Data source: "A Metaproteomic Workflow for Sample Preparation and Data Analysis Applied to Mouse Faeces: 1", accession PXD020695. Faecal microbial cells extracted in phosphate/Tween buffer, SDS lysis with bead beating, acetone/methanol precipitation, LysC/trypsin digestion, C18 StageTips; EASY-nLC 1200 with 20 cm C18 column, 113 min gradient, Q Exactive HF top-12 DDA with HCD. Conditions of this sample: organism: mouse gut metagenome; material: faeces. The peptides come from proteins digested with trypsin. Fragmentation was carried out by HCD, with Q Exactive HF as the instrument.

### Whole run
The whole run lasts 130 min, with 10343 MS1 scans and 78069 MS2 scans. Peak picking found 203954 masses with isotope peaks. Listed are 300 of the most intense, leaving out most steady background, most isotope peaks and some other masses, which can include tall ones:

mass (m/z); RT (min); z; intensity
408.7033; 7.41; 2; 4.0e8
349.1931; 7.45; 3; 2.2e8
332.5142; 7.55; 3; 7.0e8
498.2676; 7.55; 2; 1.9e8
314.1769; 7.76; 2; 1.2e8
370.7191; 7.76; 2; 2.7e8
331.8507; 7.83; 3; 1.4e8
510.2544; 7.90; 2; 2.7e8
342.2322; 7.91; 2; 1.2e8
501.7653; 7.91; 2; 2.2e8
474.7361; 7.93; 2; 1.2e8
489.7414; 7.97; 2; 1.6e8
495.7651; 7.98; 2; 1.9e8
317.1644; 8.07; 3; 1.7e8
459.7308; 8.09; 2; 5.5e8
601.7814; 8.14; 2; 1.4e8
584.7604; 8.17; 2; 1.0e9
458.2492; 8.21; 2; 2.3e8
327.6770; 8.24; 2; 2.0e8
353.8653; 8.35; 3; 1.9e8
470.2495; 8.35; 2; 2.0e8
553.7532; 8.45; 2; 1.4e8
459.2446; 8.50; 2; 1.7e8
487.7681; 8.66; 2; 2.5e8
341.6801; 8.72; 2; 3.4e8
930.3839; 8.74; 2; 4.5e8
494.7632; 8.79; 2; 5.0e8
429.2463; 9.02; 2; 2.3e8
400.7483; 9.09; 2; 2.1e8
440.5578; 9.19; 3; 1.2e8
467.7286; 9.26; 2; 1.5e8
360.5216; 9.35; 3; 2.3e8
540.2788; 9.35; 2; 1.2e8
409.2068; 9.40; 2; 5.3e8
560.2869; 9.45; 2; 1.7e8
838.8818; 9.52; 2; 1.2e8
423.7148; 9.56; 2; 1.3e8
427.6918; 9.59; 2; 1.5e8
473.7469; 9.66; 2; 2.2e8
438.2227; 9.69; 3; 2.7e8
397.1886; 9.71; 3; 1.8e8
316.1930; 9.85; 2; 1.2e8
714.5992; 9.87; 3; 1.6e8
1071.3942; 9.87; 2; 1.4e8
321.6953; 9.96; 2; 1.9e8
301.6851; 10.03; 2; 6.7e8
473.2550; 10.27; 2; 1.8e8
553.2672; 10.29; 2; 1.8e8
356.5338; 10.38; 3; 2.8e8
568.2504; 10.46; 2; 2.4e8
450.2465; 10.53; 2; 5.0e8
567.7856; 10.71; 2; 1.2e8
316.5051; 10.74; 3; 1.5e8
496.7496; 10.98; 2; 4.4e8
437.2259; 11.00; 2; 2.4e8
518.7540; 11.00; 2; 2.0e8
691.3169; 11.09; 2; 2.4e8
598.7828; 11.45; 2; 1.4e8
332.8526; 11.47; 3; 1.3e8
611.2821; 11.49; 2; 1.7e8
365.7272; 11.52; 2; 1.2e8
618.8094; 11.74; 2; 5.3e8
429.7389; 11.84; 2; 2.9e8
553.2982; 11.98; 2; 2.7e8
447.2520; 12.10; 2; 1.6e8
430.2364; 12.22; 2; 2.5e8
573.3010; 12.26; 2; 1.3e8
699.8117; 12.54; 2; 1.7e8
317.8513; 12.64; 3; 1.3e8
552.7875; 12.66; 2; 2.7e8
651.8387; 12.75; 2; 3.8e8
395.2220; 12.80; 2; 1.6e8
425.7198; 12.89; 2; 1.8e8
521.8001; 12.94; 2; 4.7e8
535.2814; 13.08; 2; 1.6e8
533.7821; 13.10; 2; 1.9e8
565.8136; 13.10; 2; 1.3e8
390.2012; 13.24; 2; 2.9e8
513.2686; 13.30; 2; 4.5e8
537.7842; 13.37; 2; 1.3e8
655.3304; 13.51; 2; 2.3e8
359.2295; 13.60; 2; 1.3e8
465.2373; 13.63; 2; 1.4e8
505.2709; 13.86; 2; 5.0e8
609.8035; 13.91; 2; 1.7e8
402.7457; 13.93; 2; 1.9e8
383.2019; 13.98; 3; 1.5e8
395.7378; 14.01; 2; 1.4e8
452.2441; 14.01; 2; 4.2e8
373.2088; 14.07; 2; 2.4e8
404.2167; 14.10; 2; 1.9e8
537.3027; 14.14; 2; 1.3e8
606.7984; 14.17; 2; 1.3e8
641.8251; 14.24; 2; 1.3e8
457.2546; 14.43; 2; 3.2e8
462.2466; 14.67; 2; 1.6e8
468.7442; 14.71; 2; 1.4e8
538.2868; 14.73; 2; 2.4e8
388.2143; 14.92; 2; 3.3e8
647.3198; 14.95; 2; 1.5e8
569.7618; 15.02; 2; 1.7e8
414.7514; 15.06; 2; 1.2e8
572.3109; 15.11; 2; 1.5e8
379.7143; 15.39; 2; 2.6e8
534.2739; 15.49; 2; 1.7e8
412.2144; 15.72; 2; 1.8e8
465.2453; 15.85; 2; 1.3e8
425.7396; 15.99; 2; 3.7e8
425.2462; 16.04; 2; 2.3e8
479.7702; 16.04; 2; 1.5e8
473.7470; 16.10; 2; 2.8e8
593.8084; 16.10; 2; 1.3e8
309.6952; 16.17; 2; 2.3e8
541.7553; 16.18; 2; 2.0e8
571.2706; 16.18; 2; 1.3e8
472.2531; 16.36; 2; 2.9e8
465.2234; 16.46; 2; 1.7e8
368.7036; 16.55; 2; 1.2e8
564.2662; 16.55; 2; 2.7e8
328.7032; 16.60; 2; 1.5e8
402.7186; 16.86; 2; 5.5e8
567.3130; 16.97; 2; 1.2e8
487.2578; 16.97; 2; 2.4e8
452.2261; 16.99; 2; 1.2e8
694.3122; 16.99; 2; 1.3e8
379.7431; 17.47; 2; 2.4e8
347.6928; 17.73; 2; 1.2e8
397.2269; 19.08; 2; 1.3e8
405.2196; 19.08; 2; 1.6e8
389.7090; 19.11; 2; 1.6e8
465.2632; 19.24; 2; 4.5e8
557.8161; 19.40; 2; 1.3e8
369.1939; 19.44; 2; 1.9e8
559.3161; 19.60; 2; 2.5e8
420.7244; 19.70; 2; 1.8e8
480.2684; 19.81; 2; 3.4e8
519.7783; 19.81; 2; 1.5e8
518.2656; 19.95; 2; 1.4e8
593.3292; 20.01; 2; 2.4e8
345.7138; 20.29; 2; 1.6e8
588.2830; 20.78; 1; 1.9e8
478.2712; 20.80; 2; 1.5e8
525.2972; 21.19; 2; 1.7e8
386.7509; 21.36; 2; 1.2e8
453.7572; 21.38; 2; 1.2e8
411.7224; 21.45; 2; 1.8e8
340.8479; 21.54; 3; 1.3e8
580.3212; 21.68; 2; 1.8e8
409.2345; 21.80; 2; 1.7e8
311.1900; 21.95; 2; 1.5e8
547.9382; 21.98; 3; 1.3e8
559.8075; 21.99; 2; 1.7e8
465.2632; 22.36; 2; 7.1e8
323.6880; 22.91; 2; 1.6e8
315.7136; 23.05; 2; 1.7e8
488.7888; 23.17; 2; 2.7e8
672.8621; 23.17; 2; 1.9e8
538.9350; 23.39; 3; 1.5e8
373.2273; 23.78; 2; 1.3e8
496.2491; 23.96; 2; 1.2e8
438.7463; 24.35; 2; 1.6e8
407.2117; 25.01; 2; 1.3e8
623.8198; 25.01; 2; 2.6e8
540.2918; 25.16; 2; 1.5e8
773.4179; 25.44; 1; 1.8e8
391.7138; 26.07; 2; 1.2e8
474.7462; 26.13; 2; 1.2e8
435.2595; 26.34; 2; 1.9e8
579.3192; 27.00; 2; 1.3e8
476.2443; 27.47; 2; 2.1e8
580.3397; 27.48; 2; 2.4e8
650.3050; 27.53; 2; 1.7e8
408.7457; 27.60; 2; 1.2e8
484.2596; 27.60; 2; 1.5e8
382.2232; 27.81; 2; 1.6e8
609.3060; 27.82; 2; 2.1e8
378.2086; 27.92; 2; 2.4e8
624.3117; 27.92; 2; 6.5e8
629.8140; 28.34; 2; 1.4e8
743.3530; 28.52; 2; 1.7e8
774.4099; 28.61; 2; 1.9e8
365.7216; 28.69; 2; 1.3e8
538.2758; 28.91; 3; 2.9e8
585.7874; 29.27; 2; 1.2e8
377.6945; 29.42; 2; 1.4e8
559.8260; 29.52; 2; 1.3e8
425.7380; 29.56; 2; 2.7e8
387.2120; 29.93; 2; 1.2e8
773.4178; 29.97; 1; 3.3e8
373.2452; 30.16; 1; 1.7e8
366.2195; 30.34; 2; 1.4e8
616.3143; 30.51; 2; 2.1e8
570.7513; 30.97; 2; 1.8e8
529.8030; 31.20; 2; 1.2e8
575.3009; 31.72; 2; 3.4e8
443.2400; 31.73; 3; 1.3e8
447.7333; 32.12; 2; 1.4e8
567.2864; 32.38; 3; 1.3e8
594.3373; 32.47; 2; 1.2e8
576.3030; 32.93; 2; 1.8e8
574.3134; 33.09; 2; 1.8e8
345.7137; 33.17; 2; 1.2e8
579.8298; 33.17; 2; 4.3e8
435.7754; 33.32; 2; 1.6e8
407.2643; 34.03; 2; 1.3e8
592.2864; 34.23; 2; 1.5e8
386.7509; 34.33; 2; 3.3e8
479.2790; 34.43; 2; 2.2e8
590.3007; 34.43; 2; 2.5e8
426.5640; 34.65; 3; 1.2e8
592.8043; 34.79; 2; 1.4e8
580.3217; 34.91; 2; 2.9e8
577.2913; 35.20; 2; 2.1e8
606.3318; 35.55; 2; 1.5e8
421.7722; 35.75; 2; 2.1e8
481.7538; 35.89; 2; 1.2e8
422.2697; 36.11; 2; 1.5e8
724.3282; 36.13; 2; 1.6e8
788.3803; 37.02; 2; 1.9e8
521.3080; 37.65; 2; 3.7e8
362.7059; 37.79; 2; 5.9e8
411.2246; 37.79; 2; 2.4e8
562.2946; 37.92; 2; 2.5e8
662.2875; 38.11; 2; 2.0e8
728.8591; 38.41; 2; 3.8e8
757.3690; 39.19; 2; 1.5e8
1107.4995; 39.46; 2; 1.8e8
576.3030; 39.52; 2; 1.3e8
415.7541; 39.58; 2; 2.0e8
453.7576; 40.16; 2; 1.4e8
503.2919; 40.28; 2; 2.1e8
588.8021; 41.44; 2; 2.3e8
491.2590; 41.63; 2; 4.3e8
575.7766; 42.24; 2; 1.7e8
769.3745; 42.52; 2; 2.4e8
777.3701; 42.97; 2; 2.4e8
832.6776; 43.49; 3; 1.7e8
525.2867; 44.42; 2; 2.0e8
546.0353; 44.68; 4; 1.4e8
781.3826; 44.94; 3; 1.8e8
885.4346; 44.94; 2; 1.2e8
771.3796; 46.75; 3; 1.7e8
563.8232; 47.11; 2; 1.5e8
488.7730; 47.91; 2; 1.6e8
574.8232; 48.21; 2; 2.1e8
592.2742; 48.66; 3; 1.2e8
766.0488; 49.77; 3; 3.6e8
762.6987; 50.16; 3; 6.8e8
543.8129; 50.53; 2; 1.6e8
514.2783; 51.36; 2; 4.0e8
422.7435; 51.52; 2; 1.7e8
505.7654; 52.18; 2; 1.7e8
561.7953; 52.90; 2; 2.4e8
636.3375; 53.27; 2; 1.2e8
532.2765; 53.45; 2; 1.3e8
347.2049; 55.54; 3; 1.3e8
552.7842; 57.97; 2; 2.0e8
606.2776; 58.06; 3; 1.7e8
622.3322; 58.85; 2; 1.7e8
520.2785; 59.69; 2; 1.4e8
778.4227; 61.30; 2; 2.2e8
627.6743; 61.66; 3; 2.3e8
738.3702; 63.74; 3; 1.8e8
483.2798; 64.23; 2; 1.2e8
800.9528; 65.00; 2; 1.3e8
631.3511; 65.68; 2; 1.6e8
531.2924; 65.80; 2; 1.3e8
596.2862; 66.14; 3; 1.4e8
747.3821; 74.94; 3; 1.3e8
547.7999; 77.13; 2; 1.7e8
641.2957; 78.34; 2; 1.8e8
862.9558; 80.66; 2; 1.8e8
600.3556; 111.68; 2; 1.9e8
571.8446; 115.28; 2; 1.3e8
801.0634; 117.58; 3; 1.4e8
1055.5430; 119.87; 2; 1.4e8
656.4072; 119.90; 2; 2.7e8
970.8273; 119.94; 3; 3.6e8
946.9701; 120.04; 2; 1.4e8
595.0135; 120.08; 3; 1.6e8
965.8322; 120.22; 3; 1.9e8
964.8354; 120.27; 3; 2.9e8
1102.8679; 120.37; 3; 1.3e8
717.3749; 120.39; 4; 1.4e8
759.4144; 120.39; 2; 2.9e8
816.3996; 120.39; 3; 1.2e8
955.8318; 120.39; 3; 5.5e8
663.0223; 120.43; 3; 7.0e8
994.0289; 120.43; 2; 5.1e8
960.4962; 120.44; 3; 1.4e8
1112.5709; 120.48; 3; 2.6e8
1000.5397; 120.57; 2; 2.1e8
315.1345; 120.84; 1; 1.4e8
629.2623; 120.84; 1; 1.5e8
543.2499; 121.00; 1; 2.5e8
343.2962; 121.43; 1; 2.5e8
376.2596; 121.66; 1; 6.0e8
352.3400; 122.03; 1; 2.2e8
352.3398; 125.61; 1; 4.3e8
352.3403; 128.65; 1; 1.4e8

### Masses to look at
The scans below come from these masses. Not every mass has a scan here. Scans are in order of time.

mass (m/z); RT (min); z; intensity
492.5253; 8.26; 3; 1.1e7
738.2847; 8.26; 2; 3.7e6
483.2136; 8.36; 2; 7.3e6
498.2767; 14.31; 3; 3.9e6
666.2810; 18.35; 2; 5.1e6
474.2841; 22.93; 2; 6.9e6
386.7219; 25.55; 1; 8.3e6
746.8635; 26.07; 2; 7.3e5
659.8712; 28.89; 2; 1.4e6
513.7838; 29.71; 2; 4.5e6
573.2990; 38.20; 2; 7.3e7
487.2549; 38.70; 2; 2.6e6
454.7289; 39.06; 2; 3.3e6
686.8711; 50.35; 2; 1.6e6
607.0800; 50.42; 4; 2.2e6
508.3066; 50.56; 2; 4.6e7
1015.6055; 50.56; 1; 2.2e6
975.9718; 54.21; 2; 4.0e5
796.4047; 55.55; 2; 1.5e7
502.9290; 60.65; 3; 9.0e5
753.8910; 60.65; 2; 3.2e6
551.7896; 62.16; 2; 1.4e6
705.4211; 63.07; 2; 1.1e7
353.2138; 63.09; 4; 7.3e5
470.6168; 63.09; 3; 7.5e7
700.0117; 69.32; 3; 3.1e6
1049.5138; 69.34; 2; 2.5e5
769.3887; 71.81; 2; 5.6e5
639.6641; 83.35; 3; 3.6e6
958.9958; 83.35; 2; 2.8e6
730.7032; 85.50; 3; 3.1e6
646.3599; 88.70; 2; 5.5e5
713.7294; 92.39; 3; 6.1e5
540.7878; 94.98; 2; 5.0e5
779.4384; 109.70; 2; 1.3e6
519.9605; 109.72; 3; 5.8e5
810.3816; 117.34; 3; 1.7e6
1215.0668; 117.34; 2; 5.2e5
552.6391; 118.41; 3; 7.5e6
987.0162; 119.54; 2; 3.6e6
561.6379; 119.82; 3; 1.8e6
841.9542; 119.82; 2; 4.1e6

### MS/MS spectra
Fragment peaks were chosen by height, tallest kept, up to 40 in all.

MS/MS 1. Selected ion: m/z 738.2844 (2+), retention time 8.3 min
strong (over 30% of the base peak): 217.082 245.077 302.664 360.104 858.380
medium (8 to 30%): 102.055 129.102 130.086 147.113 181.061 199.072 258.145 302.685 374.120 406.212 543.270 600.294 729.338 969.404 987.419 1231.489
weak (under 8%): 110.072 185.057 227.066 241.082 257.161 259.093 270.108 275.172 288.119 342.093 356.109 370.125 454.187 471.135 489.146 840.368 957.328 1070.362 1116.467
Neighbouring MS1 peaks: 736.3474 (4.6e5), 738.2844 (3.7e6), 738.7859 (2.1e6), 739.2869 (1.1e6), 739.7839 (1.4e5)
Annotation:
ion	m/z
y1+ +K	147.113
y2+ +Q	275.172
y3+ +M	406.212
y4+ +H	543.270
y5+ +G	600.294
y6+ +E	729.338
y7+ +E	858.380
y8+ +E	987.419
y9+ +E	1116.467
y10+ +D	1231.489
b2+ +DE	245.077
b3+ +D	360.104
b4+ +E	489.146
b9+	1070.362
y1-H2O+	129.102
y1-NH3+	130.086
y2-H2O+	257.161
y2-NH3+	258.145
y7-H2O+	840.368
y8-H2O+	969.404
b2-H2O+	227.066
b3-H2O+	342.093
b4-H2O+	471.135
a2+	217.082
int EE-H2O	241.082
int EE	259.093
int EDE-H2O	356.109
int EDE	374.120
int GHMQ	454.187
E immonium	102.055
H immonium	110.072
Putative IDs:
1. DEDEEEEGHMQK (prob. 0.99)

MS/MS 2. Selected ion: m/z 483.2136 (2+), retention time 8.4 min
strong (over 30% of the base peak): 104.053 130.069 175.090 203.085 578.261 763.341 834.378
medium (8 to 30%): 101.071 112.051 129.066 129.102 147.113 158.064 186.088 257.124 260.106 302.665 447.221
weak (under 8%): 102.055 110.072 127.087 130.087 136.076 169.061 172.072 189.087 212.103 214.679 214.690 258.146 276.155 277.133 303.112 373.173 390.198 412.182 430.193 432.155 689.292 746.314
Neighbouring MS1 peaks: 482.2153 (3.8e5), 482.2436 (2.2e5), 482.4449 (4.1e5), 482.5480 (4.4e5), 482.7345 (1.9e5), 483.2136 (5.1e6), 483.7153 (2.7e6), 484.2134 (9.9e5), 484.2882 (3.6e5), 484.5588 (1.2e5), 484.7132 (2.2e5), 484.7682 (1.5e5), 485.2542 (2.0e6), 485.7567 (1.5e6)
Annotation:
ion	m/z
y1+ +K	147.113
y2+ +E	276.155
y3+ +N	390.198
y4+ +G	447.221
y5+ +M	578.261
y7+ +GQ	763.341
y8+ +A	834.378
b2+ +MA	203.085
b3+ +G	260.106
y1-H2O+	129.102
y1-NH3+	130.087
y2-H2O+	258.146
y3-NH3+	373.173
y4-NH3+	430.193
y6-NH3+	689.292
y7-NH3+	746.314
a2+	175.090
int AG	129.066
int GN	172.072
int GQ	186.088
int AGQ	257.124
int MGN	303.112
int MGNE	432.155
Q immonium	101.071
E immonium	102.055
M immonium	104.053
Putative IDs:
1. MAGQMGNEK (prob. 0.99)

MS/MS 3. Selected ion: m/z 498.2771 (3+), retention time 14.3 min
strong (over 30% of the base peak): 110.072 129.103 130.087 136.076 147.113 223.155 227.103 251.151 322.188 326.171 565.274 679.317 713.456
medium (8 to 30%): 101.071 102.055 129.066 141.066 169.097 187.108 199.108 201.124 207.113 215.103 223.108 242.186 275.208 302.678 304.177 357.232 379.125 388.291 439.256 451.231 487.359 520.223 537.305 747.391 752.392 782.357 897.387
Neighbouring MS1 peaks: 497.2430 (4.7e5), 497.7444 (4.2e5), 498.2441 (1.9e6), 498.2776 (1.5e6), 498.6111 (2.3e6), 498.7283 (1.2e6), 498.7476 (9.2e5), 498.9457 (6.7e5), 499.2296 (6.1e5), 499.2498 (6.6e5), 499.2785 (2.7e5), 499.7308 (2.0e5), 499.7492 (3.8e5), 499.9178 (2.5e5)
Annotation:
ion	m/z
y1+ +K	147.113
y2+ +K	275.208
y3+ +L	388.291
y4+ +V	487.359
y6+ +PE	713.456
y6++	357.232
b2+ +HL	251.151
b3+ +A	322.188
b4+ +E	451.231
b5+ +N	565.274
b6+ +N	679.317
y1-H2O+	129.103
y1-NH3+	130.087
b3-H2O+	304.177
a2+	223.155
int TP	199.108
int PE	227.103
int LK	242.186
int PEV	326.171
int PEVL	439.256
E immonium	102.055
H immonium	110.072
Putative IDs:
1. HLAENNTPEVLKK (prob. 0.99)

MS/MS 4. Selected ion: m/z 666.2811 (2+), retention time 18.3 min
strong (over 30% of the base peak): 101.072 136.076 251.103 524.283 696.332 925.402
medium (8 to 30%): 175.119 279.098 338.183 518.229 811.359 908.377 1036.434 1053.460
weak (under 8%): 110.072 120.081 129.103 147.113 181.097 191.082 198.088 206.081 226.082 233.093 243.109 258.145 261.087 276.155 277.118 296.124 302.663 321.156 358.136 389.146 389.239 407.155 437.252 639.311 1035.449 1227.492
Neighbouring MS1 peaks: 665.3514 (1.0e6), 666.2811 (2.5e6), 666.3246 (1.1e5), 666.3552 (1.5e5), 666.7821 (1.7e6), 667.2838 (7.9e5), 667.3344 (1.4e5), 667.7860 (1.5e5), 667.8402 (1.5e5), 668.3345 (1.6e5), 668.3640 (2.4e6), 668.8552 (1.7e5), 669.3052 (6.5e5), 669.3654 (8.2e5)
Annotation:
ion	m/z
y1+ +R	175.119
y2+ +Y	338.183
y3+ +V	437.252
y4+ +S	524.283
y5+ +D	639.311
y6+ +G	696.332
y7+ +D	811.359
y8+ +N	925.402
y9+ +Q	1053.460
b2+ +DY	279.098
b3+ +Q	407.155
y2-NH3+	321.156
y8-NH3+	908.377
y9-H2O+	1035.449
y9-NH3+	1036.434
y9-H2O++	518.229
b2-H2O+	261.087
b3-H2O+	389.146
a2+	251.103
int QN	243.109
int QND	358.136
Q immonium	101.072
Y immonium	136.076
Putative IDs:
1. DYQNDGDSVYR (prob. 0.99)

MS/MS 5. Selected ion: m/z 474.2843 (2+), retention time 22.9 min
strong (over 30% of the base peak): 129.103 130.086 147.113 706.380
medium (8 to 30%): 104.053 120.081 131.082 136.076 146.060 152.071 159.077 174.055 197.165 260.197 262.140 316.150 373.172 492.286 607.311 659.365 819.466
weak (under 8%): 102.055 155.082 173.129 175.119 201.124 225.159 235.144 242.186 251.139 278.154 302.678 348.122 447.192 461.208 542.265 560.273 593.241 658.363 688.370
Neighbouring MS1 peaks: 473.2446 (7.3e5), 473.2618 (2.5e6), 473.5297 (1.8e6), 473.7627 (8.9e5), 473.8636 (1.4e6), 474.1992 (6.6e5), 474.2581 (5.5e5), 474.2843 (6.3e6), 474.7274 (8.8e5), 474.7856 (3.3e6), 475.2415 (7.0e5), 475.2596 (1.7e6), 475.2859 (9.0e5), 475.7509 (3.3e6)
Annotation: -
Putative IDs: no reliable match

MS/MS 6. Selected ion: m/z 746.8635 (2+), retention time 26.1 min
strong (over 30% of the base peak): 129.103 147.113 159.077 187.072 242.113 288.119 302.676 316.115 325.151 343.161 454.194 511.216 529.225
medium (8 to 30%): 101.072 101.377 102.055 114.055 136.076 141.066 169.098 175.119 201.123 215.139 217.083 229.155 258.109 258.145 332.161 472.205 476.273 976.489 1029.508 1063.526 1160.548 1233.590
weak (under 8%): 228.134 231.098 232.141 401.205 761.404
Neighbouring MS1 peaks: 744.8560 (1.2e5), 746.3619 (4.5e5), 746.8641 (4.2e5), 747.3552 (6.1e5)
Annotation:
ion	m/z
y1+ +K	147.113
y4+ +TVE	476.273
y7+ +DAV	761.404
y9+ +SQ	976.489
y10+ +S	1063.526
b2+ +GE	187.072
b3+ +E	316.115
y1-H2O+	129.103
y2-H2O+	258.145
a2+	159.077
a3+	288.119
Q immonium	101.072
E immonium	102.055
Putative IDs:
1. GEELSSQDAVTVEK isolated at M+1 (prob. 0.99)

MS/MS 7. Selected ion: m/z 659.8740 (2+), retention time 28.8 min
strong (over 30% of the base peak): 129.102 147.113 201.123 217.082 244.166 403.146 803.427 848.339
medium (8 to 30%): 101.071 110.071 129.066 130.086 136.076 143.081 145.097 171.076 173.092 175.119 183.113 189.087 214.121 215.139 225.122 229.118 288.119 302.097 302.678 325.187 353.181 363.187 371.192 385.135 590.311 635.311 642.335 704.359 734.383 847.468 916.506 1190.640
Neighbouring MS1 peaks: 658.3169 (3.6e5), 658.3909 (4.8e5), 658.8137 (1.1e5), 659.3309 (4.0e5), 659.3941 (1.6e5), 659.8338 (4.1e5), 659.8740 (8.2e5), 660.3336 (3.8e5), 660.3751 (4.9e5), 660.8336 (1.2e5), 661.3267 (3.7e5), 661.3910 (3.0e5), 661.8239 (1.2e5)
Annotation:
ion	m/z
y1+ +K	147.113
y2+ +P	244.166
y5+ +NYN	635.311
y6+ +V	734.383
y7+ +L	847.468
y10+ +TEI	1190.640
y1-H2O+	129.102
y1-NH3+	130.086
Y immonium	136.076
Putative IDs:
1. KTEILVNYNPK (prob. 0.99)

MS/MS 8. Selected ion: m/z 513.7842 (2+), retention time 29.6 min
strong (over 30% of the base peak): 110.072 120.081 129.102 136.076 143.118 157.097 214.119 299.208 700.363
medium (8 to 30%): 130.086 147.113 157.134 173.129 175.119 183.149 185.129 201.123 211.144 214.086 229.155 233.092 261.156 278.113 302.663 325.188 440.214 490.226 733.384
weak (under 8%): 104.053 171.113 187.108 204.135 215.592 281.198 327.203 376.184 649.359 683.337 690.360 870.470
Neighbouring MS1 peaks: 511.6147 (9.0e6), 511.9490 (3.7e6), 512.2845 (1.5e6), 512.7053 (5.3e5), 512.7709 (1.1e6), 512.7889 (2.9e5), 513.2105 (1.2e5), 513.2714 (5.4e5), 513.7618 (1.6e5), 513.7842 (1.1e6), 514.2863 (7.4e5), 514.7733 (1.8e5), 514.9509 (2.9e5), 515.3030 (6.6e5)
Annotation:
ion	m/z
y1+ +K	147.113
y2+ +N	261.156
y3+ +D	376.184
y4+ +N	490.226
y6+ +PI	700.363
y8+ +GI	870.470
b2+ +GV	157.097
b3+ +G	214.119
b4+ +I	327.203
y1-NH3+	130.086
y6-NH3+	683.337
a2+	129.102
a4+	299.208
int GI-CO	143.118
int GI	171.113
int IP-CO	183.149
int IP	211.144
int PIN	325.188
int PIND	440.214
Putative IDs:
1. GVGIPINDNK (prob. 0.99)

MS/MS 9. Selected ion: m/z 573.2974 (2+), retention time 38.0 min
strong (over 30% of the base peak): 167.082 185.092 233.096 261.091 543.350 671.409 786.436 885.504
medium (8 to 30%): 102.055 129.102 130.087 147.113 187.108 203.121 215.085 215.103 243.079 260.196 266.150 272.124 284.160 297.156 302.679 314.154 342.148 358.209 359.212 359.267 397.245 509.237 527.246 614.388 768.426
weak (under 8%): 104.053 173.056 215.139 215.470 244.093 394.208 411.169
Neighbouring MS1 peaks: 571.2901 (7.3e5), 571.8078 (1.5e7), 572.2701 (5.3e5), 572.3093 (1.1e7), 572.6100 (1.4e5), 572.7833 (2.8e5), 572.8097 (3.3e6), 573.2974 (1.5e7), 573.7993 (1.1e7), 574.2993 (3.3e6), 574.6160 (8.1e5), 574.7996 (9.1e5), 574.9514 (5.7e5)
Annotation:
ion	m/z
y1+ +K	147.113
y2+ +I	260.196
y3+ +V	359.267
y5+ +PS	543.350
y6+ +A	614.388
y7+ +G	671.409
y8+ +D	786.436
y9+ +V	885.504
b2+ +EM	261.091
y1-H2O+	129.102
y1-NH3+	130.087
y8-H2O+	768.426
b2-H2O+	243.079
b3-H2O+	342.148
a1+	102.055
a2+	233.096
int PS-H2O	167.082
int DG	173.056
int PS	185.092
int SV	187.108
int VD	215.103
int DGA	244.093
int PSV-H2O	266.150
int VDG	272.124
int PSV	284.160
int PSVI	397.245
M immonium	104.053
Putative IDs:
1. EMVDGAPSVIK (prob. 0.99)

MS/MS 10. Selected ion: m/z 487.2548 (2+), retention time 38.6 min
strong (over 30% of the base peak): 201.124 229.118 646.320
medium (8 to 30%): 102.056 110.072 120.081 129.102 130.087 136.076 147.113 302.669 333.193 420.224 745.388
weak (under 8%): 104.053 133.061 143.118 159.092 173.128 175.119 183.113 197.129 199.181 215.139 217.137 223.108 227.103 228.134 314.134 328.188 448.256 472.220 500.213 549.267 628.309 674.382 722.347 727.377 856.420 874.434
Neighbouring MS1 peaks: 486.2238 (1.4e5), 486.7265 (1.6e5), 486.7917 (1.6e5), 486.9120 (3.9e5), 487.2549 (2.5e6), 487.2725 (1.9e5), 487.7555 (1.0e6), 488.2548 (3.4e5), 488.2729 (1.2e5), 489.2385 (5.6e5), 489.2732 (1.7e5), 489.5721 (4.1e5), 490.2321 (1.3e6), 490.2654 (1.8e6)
Annotation:
ion	m/z
y1+ +K	147.113
y2+ +W	333.193
y3+ +S	420.224
y4+ +E	549.267
y5+ +P	646.320
y6+ +V	745.388
y7+ +E	874.434
b2+ +VE	229.118
b3+ +V	328.188
y1-H2O+	129.102
y1-NH3+	130.087
y5-H2O+	628.309
y6-H2O+	727.377
y7-H2O+	856.420
a2+	201.124
int VP	197.129
int PE	227.103
int PES	314.134
int PESW	500.213
E immonium	102.056
W immonium	159.092
Putative IDs:
1. VEVPESWK (prob. 0.99)

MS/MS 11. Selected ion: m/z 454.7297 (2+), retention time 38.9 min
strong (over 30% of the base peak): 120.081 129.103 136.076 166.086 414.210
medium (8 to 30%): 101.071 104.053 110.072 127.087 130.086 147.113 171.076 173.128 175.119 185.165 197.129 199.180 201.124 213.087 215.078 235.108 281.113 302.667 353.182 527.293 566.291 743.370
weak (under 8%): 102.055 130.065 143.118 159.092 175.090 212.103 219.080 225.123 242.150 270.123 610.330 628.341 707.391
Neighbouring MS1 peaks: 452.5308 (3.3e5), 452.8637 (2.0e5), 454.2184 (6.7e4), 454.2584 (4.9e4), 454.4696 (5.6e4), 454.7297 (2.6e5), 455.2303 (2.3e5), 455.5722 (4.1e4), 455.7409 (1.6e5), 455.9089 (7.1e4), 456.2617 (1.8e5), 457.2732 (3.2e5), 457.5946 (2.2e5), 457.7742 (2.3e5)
Annotation: -
Putative IDs: unknown

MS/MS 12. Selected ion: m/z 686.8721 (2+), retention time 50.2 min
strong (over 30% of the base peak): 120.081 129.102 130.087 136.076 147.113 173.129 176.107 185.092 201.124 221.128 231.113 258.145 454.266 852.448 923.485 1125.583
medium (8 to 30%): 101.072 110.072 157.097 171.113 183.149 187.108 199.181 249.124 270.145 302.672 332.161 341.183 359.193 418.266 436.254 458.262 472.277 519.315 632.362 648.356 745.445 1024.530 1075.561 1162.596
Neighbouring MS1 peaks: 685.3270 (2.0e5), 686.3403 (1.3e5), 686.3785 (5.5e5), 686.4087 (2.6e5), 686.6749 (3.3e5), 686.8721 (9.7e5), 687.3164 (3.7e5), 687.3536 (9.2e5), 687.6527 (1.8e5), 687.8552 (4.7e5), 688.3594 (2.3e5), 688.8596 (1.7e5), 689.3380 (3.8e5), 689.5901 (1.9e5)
Annotation:
ion	m/z
y1+ +K	147.113
y6+	632.362
y7+ +L	745.445
y10+ +SNE	1075.561
y11+ +S	1162.596
y1-H2O+	129.102
y1-NH3+	130.087
a2+	183.149
Putative IDs:
1. LPSSNELAEATIK (prob. 0.90)

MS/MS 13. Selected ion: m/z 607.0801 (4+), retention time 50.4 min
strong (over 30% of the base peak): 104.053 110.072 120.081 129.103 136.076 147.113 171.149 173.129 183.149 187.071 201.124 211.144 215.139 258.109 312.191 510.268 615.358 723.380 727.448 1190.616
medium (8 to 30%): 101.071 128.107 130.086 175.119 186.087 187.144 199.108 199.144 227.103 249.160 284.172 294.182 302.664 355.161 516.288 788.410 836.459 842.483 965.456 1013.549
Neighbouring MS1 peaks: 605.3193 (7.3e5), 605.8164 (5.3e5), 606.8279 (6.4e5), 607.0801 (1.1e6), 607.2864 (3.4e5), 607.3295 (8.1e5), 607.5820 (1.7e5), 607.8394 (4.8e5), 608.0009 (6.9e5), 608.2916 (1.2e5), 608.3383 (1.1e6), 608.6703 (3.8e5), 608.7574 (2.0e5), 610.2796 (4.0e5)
Annotation:
ion	m/z
y1+ +K	147.113
y2+ +H	284.172
y4+ +PE	510.268
y7+ +LNV	836.459
y10+ +PEQ	1190.616
b2+ +VT	201.124
b7+	723.380
y1-H2O+	129.103
y1-NH3+	130.086
a2+	173.129
int TPL-H2O	294.182
int TPL	312.191
int PEQ	355.161
Q immonium	101.071
H immonium	110.072
Putative IDs:
1. VTTVHNAVTPLTPEQLNVPEHK isolated at M+1 (prob. 0.85)
2. anything else (prob. 0.15)

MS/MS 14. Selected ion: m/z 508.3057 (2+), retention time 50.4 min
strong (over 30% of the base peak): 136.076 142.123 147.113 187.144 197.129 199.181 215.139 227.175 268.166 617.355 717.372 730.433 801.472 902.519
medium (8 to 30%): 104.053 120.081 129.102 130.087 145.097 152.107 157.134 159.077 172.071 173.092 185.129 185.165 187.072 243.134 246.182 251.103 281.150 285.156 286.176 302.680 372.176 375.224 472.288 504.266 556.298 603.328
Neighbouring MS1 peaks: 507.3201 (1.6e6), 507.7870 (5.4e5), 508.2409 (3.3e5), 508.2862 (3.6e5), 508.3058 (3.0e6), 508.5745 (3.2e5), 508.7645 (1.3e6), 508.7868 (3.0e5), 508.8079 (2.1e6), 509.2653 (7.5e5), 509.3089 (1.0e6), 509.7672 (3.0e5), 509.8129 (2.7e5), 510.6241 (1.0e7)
Annotation:
ion	m/z
y1+ +K	147.113
y2+ +V	246.182
y3+ +E	375.224
y4+ +E	504.266
y5+ +I	617.355
y6+ +L	730.433
y7+ +A	801.472
y8+ +T	902.519
b2+ +IT	215.139
b3+ +A	286.176
y1-H2O+	129.102
y1-NH3+	130.087
b2-H2O+	197.129
b3-H2O+	268.166
a2+	187.144
int TA-CO	145.097
int AL-CO	157.134
int TA	173.092
int AL	185.129
int LI-CO	199.181
int LI	227.175
int IE	243.134
int IEE	372.176
Putative IDs:
1. ITALIEEVK (prob. 0.99)

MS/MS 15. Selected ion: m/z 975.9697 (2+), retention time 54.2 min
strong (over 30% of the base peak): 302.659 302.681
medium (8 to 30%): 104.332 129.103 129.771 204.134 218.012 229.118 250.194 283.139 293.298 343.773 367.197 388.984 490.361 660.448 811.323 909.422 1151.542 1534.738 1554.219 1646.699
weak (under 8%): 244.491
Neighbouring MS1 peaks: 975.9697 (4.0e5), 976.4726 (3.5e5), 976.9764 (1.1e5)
Annotation: -
Putative IDs: unknown

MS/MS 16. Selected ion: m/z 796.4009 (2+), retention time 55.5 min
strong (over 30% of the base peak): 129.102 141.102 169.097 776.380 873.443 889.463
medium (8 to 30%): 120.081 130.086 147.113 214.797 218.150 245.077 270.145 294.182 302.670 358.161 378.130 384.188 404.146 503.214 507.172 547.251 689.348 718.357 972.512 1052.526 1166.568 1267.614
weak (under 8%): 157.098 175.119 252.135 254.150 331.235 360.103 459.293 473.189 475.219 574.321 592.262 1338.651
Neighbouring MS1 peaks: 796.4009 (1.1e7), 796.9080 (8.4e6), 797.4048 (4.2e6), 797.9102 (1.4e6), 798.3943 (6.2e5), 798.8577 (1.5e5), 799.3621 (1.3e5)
Annotation:
ion	m/z
y1+ +K	147.113
y2+ +A	218.150
y3+ +L	331.235
y4+ +Q	459.293
y5+ +D	574.321
y6+ +D	689.348
y7+ +S	776.380
y8+ +L	889.463
y9+ +Y	1052.526
y10+ +N	1166.568
y11+ +T	1267.614
y12+ +A	1338.651
y13++ +P	718.357
b2+ +GV	157.098
b3+ +P	254.150
y1-NH3+	130.086
a2+	129.102
int PAT-H2O	252.135
int PAT	270.145
int PATN	384.188
int PATNY	547.251
Putative IDs:
1. GVPATNYLSDDQLAK (prob. 0.99)

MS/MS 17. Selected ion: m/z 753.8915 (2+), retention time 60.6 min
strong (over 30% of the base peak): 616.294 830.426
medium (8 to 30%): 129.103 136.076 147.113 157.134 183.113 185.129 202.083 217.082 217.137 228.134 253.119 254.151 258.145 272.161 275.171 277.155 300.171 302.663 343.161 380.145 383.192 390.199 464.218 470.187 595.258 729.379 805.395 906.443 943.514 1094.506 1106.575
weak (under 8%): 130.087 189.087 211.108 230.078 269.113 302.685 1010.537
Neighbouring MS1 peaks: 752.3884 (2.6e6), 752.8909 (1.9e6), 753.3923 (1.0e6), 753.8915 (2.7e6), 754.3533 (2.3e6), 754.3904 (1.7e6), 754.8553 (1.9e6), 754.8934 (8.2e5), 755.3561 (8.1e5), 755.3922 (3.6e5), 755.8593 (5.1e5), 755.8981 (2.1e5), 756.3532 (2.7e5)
Annotation:
ion	m/z
y1+ +K	147.113
y2+ +Q	275.171
y3+ +D	390.199
y5+ +PE	616.294
y6+ +L	729.379
y7+ +T	830.426
y8+ +L	943.514
y9+ +Y	1106.575
b2+ +LA	185.129
b3+ +S	272.161
y1-H2O+	129.103
y1-NH3+	130.087
y2-NH3+	258.145
b3-H2O+	254.151
b4-H2O+	383.192
a2+	157.134
int SE-CO	189.087
int SE	217.082
int YL	277.155
int SEY	380.145
int PEDQ	470.187
Y immonium	136.076
Putative IDs:
1. LASEYLTLPEDQK (prob. 0.99)

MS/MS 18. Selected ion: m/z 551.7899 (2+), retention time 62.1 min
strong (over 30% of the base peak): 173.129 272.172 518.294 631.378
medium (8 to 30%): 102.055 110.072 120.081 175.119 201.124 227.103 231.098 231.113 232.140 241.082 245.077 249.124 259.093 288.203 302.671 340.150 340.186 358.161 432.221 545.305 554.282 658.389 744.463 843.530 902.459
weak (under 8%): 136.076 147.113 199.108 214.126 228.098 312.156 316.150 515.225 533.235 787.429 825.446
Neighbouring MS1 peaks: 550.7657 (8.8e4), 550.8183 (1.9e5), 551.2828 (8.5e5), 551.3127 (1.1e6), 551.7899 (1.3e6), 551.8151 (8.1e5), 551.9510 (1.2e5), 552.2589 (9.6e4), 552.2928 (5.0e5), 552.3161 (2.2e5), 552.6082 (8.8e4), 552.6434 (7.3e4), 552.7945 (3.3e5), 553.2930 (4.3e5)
Annotation:
ion	m/z
y1+ +R	175.119
y2+ +G	232.140
y4+ +AE	432.221
y5+ +L	545.305
y6+ +L	658.389
y7+ +E	787.429
y8+ +D	902.459
b2+ +SL	201.124
b3+ +D	316.150
a2+	173.129
int LDE-H2O	340.150
int LDE	358.161
E immonium	102.055
Putative IDs:
1. SLDELLAEGR (prob. 0.95)

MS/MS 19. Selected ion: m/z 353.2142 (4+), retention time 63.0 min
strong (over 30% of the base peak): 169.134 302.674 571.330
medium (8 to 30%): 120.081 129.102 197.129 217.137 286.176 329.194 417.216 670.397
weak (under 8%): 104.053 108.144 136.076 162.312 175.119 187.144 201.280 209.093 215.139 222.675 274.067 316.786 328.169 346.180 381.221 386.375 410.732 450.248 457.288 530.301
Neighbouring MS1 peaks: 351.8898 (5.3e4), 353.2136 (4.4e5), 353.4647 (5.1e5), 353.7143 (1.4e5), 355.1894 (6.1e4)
Annotation:
ion	m/z
y1+ +R	175.119
y3+ +PG	329.194
y4+ +K	457.288
y5+ +N	571.330
y6+ +V	670.397
b3+ +MIT	346.180
b5+ +LA	530.301
b3-H2O+	328.169
a2+	217.137
int TLA	286.176
M immonium	104.053
Putative IDs:
1. MITLAIPVNKPGR (prob. 0.99)

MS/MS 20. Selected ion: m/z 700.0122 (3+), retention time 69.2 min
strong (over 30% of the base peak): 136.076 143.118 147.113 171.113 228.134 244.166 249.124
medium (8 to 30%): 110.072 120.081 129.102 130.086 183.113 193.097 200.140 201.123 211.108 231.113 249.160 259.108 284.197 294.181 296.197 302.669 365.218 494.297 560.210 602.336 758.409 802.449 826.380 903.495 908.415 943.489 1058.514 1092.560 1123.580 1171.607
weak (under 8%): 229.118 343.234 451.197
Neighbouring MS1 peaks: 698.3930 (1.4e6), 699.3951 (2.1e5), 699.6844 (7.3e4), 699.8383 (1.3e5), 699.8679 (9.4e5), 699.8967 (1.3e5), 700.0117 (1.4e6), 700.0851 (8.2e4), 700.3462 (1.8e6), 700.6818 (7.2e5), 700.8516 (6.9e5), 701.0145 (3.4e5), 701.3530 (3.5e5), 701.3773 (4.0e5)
Annotation:
ion	m/z
y1+ +K	147.113
y2+ +F	294.181
y3+ +A	365.218
y3++	183.113
y10+	1092.560
y15++	826.380
b2+ +AV	171.113
b3+ +L	284.197
y1-H2O+	129.102
y1-NH3+	130.086
a2+	143.118
H immonium	110.072
F immonium	120.081
Y immonium	136.076
Putative IDs:
1. AVLYDGSYHPVDSSEIAFK (prob. 0.90)

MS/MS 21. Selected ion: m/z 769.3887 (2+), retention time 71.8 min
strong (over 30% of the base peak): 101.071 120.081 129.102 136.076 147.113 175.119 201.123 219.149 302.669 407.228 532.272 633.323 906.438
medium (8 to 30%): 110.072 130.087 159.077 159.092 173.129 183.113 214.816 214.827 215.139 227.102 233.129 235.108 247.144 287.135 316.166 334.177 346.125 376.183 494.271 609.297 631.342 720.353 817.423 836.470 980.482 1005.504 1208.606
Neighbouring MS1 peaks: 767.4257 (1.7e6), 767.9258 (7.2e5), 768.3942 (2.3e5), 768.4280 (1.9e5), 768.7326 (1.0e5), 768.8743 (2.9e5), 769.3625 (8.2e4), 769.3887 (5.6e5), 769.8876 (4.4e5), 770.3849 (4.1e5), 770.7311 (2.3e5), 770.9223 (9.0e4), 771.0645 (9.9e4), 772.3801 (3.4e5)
Annotation:
ion	m/z
y1+ +K	147.113
y3+ +PY	407.228
y5+ +PE	633.323
y6+ +S	720.353
y7+ +W	906.438
y8+ +V	1005.504
b2+ +VF	247.144
b3+ +S	334.177
y1-H2O+	129.102
y1-NH3+	130.087
b3-H2O+	316.166
a2+	219.149
int SA	159.077
int PE	227.102
int FS	235.108
int SAQ	287.135
Q immonium	101.071
F immonium	120.081
Y immonium	136.076
W immonium	159.092
Putative IDs:
1. VFSAQVWSPEPYK (prob. 0.98)

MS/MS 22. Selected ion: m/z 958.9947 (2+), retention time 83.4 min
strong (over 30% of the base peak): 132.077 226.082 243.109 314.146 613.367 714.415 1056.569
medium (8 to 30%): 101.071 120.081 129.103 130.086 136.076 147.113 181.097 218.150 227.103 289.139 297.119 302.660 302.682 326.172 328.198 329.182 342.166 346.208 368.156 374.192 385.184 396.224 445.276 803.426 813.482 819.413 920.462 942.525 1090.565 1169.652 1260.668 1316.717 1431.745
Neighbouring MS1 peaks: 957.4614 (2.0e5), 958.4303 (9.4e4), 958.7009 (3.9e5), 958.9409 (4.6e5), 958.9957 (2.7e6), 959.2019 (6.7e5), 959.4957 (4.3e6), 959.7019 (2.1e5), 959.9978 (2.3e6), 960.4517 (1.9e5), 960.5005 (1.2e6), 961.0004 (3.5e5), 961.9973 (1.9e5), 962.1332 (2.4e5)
Annotation:
ion	m/z
y1+ +K	147.113
y2+ +A	218.150
y3+ +Q	346.208
y4+ +V	445.276
y6+ +PA	613.367
y7+ +T	714.415
y8+ +V	813.482
y9+ +E	942.525
y10+ +N	1056.569
y11+ +L	1169.652
y12+ +F	1316.717
y13+ +D	1431.745
b2+ +NQ	243.109
b3+ +A	314.146
b4+ +A	385.184
y1-H2O+	129.103
y1-NH3+	130.086
y3-H2O+	328.198
y3-NH3+	329.182
b2-NH3+	226.082
b3-NH3+	297.119
b4-NH3+	368.156
int PAVQ	396.224
Q immonium	101.071
F immonium	120.081
Putative IDs:
1. NQAATDFLNEVTPAVQAK (prob. 0.99)

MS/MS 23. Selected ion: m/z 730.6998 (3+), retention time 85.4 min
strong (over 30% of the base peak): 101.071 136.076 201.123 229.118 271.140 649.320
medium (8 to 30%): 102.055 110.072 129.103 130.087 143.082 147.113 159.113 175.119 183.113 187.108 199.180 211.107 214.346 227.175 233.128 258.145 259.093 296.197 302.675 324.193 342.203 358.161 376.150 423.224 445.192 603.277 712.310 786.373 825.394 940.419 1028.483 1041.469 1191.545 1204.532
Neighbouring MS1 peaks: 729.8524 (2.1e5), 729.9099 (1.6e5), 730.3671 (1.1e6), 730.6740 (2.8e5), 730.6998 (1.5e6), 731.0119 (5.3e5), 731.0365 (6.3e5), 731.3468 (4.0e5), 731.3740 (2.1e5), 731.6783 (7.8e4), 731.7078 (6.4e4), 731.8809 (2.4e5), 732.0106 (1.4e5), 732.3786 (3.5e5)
Annotation:
ion	m/z
y1+ +K	147.113
y3+ +FE	423.224
y5+ +PE	649.320
y6+ +H	786.373
y8+ +NQ	1028.483
y9+ +Y	1191.545
b2+ +EV	229.118
b3+ +L	342.203
y1-H2O+	129.103
y1-NH3+	130.087
y2-H2O+	258.145
b2-H2O+	211.107
b3-H2O+	324.193
a1+	102.055
a2+	201.123
int SV-CO	159.113
int SV	187.108
int LL-CO	199.180
int LL	227.175
int EE	259.093
int VEE	358.161
int SVEE	445.192
Q immonium	101.071
H immonium	110.072
Y immonium	136.076
Putative IDs:
1. EVLLSVEEVYNQHPEFEK isolated at M+1 (prob. 0.90)

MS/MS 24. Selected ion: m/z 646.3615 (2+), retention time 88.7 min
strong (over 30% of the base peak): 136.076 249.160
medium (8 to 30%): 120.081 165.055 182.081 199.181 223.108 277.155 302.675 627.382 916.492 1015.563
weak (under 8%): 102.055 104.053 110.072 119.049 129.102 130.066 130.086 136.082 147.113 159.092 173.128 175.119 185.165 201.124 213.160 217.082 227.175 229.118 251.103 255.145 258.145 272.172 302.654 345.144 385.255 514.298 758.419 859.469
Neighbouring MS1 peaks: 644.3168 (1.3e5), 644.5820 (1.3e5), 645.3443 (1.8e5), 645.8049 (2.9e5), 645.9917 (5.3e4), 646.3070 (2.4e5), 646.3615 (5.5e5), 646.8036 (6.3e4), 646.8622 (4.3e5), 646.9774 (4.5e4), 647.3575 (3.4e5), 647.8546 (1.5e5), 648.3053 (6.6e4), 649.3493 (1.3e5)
Annotation:
ion	m/z
y1+ +R	175.119
y2+ +P	272.172
y3+ +I	385.255
y4+ +E	514.298
y5+ +I	627.382
y6+ +M	758.419
y7+ +T	859.469
y8+ +G	916.492
y9+ +V	1015.563
b2+ +YL	277.155
y2-NH3+	255.145
a2+	249.160
int LV-CO	185.165
int LV	213.160
int VGT	258.145
E immonium	102.055
M immonium	104.053
Y immonium	136.076
Putative IDs:
1. YLVGTMIEIPR (prob. 0.99)

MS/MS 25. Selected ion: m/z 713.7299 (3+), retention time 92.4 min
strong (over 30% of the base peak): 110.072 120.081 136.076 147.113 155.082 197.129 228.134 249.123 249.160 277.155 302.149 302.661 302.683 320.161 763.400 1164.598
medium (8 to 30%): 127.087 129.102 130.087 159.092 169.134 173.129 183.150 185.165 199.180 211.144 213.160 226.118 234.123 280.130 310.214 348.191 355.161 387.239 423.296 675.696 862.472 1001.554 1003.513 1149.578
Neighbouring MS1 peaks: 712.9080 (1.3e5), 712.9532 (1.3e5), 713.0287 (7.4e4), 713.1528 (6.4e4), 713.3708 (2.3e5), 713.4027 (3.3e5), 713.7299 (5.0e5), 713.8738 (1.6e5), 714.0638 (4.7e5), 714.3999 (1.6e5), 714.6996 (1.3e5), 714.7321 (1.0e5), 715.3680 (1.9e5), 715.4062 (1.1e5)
Annotation:
ion	m/z
y1+ +K	147.113
y3++ +FV	197.129
y11+	1164.598
y16++	862.472
y19+++ +PGF	675.696
b2+ +LP	211.144
y1-H2O+	129.102
y1-NH3+	130.087
y9-NH3+	1003.513
a2+	183.150
int PGF	302.149
int PIV	310.214
int PQE	355.161
int PIVL	423.296
H immonium	110.072
F immonium	120.081
Putative IDs:
1. LPGFPIVLHGSSSVPQEFVK isolated at M+1 (prob. 0.80)
2. anything else (prob. 0.20)

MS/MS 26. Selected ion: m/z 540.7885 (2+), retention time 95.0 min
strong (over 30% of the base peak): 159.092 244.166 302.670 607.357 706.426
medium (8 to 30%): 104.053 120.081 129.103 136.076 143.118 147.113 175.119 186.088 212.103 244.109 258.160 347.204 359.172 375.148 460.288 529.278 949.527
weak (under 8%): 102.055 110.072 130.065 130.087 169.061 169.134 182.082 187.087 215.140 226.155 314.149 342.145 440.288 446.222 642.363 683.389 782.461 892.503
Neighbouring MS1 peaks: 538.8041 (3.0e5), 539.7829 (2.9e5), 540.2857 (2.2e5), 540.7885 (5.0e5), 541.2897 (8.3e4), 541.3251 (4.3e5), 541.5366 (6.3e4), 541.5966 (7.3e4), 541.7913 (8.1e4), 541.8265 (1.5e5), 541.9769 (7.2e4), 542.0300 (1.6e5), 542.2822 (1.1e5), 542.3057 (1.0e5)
Annotation:
ion	m/z
y1+ +R	175.119
y3+ +TA	347.204
y4+ +L	460.288
y5+ +F	607.357
y6+ +V	706.426
y7+ +W	892.503
y8+ +G	949.527
b3+ +MGW	375.148
int LT	215.140
int GW	244.109
M immonium	104.053
F immonium	120.081
W immonium	159.092
Putative IDs:
1. MGWVFLTAR (prob. 0.99)

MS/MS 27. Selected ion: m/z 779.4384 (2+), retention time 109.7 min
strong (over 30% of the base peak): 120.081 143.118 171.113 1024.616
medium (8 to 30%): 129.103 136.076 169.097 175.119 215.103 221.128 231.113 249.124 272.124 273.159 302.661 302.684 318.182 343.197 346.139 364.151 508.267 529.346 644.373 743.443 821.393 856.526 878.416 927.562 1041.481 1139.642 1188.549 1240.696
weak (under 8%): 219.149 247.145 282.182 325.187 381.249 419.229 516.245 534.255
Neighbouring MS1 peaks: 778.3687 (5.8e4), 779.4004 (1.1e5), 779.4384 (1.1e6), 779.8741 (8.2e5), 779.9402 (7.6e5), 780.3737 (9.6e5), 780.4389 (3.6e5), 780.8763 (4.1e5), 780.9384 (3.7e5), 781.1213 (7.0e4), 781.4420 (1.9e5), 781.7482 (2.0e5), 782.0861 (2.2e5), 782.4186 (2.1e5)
Annotation:
ion	m/z
y1+ +R	175.119
y4+ +LIQ	529.346
y5+ +D	644.373
y6+ +V	743.443
y7+ +L	856.526
y8+ +A	927.562
y9+ +P	1024.616
y10+ +D	1139.642
y11+ +T	1240.696
b2+ +AV	171.113
b3+ +F	318.182
b4+ +T	419.229
b5+ +D	534.255
b5-H2O+	516.245
a2+	143.118
int PA	169.097
int VD	215.103
int VF-CO	219.149
int FT-CO	221.128
int FT-H2O	231.113
int VF	247.145
int FT	249.124
int PAL	282.182
int FTD-H2O	346.139
int FTD	364.151
int PALV	381.249
F immonium	120.081
Putative IDs:
1. AVFTDPALVDLIQR (prob. 0.99)

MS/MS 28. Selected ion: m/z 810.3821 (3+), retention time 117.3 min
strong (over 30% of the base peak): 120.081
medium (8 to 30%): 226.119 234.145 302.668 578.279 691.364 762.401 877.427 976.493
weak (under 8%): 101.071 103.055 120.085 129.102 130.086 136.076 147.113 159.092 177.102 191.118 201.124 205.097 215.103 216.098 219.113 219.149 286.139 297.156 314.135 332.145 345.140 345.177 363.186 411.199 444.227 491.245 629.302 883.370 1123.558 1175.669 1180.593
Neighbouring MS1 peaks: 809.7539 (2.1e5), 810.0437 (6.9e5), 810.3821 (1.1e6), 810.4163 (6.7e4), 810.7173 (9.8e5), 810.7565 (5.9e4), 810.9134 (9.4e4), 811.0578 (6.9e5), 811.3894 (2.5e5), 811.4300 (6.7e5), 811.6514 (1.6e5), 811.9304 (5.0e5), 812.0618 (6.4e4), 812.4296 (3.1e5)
Annotation:
ion	m/z
y1+ +K	147.113
y2+ +S	234.145
y3+ +E	363.186
y4+ +Q	491.245
y5+ +S	578.279
y6+ +I	691.364
y7+ +A	762.401
y8+ +D	877.427
y9+ +V	976.493
y10+ +F	1123.558
y11+ +G	1180.593
b2+ +FA	219.113
b4+ +PQ	444.227
b6+ +AN	629.302
y1-H2O+	129.102
y1-NH3+	130.086
y3-H2O+	345.177
a2+	191.118
int FG-CO	177.102
int IS	201.124
int FG	205.097
int VD	215.103
int SQ	216.098
int PQ	226.119
int VDA	286.139
int APQ	297.156
int SQE	345.140
int PQAN	411.199
Q immonium	101.071
F immonium	120.081
W immonium	159.092
Putative IDs:
1. FAPQANWGNDFGFVDAISQESK isolated at M+1 (prob. 0.95)

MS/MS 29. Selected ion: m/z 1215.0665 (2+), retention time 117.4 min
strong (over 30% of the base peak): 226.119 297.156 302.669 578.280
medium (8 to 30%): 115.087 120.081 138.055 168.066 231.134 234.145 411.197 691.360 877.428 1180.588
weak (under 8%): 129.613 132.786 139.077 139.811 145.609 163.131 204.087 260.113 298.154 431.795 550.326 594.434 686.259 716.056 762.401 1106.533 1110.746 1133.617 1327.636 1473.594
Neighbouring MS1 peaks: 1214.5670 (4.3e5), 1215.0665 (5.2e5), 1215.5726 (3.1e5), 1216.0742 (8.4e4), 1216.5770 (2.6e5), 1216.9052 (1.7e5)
Annotation:
ion	m/z
y2+ +SK	234.145
y5+ +SQE	578.280
y6+ +I	691.360
y7+ +A	762.401
y8+ +D	877.428
y11+ +GFV	1180.588
y10-NH3+	1106.533
b3-H2O+	298.154
int APQ	297.156
int PQAN	411.197
F immonium	120.081
Putative IDs:
1. FAPQANWGNDFGFVDAISQESK isolated at M+1 (prob. 0.70)
2. FAPQAN[Deamidated]WGNDFGFVDAISQESK (prob. 0.10)
3. FAPQANWGN[Deamidated]DFGFVDAISQESK (prob. 0.05)
A deamidated peptide is hard to tell from a heavier isotope of the unmodified one.

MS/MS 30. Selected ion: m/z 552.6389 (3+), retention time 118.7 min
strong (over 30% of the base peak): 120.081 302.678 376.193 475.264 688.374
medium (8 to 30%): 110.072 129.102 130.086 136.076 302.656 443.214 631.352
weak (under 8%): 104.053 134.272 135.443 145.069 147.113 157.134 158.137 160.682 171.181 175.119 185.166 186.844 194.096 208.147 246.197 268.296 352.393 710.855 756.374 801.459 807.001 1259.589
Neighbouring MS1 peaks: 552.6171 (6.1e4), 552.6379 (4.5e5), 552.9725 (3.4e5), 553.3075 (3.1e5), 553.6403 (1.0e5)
Annotation:
ion	m/z
y1+ +R	175.119
y4+ +GGS	376.193
y5+ +V	475.264
y7+ +GV	631.352
y8+ +G	688.374
y9+ +L	801.459
b4+	443.214
b7+ +LAE	756.374
a2+	157.134
Putative IDs:
1. LAEELAEVLGGVVGGSR (prob. 0.99)

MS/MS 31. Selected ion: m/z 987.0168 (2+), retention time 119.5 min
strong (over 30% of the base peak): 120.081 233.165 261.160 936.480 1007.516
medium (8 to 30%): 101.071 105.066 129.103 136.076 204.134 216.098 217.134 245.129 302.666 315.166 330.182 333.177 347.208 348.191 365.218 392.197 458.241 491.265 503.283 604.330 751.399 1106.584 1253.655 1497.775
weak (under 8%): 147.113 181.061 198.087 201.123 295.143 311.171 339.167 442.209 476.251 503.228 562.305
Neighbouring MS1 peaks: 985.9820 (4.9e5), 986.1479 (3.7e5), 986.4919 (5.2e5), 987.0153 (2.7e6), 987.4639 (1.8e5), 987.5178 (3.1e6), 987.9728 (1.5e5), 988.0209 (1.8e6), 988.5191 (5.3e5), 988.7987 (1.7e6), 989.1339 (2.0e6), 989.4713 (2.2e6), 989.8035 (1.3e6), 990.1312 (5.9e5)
Annotation:
ion	m/z
y1+ +K	147.113
y2+ +G	204.134
y3+ +E	333.177
y5+ +GL	503.283
y6+ +T	604.330
y7+ +F	751.399
y9+ +GQ	936.480
y10+ +A	1007.516
y11+ +V	1106.584
y12+ +F	1253.655
y14+ +PF	1497.775
b2+ +FL	261.160
b3+ +S	348.191
b4+ +Q	476.251
y1-H2O+	129.103
y3-H2O+	315.166
b3-H2O+	330.182
b4-H2O+	458.241
a2+	233.165
int SQ-H2O	198.087
int LS	201.123
int SQ	216.098
int PF-CO	217.134
int PF	245.129
int FF	295.143
int PFF	392.197
int PFFV	491.265
int PFFVA	562.305
Q immonium	101.071
F immonium	120.081
Putative IDs:
1. FLSQPFFVAGQFTGLEGK (prob. 0.99)

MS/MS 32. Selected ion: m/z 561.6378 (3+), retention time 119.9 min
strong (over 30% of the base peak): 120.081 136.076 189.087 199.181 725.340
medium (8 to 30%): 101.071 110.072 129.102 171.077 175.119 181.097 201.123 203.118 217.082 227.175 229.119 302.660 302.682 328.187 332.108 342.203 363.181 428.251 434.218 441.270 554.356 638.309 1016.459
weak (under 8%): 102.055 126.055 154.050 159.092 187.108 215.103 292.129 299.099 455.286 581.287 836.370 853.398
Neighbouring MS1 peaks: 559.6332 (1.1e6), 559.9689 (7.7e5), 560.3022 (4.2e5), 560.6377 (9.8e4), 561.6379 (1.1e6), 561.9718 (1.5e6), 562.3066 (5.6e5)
Annotation:
ion	m/z
y1+ +R	175.119
y3+ +GM	363.181
y4+ +A	434.218
y5+ +F	581.287
y6+ +G	638.309
y7+ +S	725.340
y8+ +Q	853.398
y9+ +Y	1016.459
b2+ +LI	227.175
b4+ +VD	441.270
b5+ +L	554.356
y8-NH3+	836.370
a2+	199.181
int VD-CO	187.108
int DL-CO	201.123
int VD	215.103
int DL	229.119
int YQ	292.129
int IVD	328.187
int DLI	342.203
Q immonium	101.071
F immonium	120.081
Y immonium	136.076
Putative IDs:
1. LIVDLIYQSGFAGMR (prob. 0.99)

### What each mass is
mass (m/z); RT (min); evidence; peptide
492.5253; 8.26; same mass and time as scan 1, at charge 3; DEDEEEEGHMQK
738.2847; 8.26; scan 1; DEDEEEEGHMQK
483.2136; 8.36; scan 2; MAGQMGNEK
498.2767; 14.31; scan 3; HLAENNTPEVLKK
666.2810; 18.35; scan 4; DYQNDGDSVYR
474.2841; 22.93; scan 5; not assigned
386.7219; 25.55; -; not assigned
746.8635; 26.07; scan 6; GEELSSQDAVTVEK isolated at M+1
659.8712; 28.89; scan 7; KTEILVNYNPK
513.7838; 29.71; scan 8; GVGIPINDNK
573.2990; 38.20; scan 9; EMVDGAPSVIK
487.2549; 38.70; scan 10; VEVPESWK
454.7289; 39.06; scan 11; not assigned
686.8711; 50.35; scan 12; LPSSNELAEATIK
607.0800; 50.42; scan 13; VTTVHNAVTPLTPEQLNVPEHK isolated at M+1
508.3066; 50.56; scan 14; ITALIEEVK
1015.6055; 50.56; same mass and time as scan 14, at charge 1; ITALIEEVK
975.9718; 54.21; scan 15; not assigned
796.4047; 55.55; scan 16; GVPATNYLSDDQLAK
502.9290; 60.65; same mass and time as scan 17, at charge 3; LASEYLTLPEDQK
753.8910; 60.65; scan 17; LASEYLTLPEDQK
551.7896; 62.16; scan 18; SLDELLAEGR
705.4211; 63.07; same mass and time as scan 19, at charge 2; MITLAIPVNKPGR
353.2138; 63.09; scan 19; MITLAIPVNKPGR
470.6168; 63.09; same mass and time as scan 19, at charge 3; MITLAIPVNKPGR
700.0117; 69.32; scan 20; AVLYDGSYHPVDSSEIAFK
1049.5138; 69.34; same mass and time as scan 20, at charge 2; AVLYDGSYHPVDSSEIAFK
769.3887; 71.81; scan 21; VFSAQVWSPEPYK
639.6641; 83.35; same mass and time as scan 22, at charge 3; NQAATDFLNEVTPAVQAK
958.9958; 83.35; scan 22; NQAATDFLNEVTPAVQAK
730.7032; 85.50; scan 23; EVLLSVEEVYNQHPEFEK isolated at M+1
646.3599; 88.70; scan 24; YLVGTMIEIPR
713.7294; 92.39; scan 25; LPGFPIVLHGSSSVPQEFVK isolated at M+1 (uncertain)
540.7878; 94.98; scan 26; MGWVFLTAR
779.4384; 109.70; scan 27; AVFTDPALVDLIQR
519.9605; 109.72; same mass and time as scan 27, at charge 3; AVFTDPALVDLIQR
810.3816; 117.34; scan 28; FAPQANWGNDFGFVDAISQESK isolated at M+1
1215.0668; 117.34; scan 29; FAPQANWGNDFGFVDAISQESK isolated at M+1 (uncertain)
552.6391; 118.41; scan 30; LAEELAEVLGGVVGGSR
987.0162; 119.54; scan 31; FLSQPFFVAGQFTGLEGK
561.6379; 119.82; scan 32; LIVDLIYQSGFAGMR
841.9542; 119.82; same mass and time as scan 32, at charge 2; LIVDLIYQSGFAGMR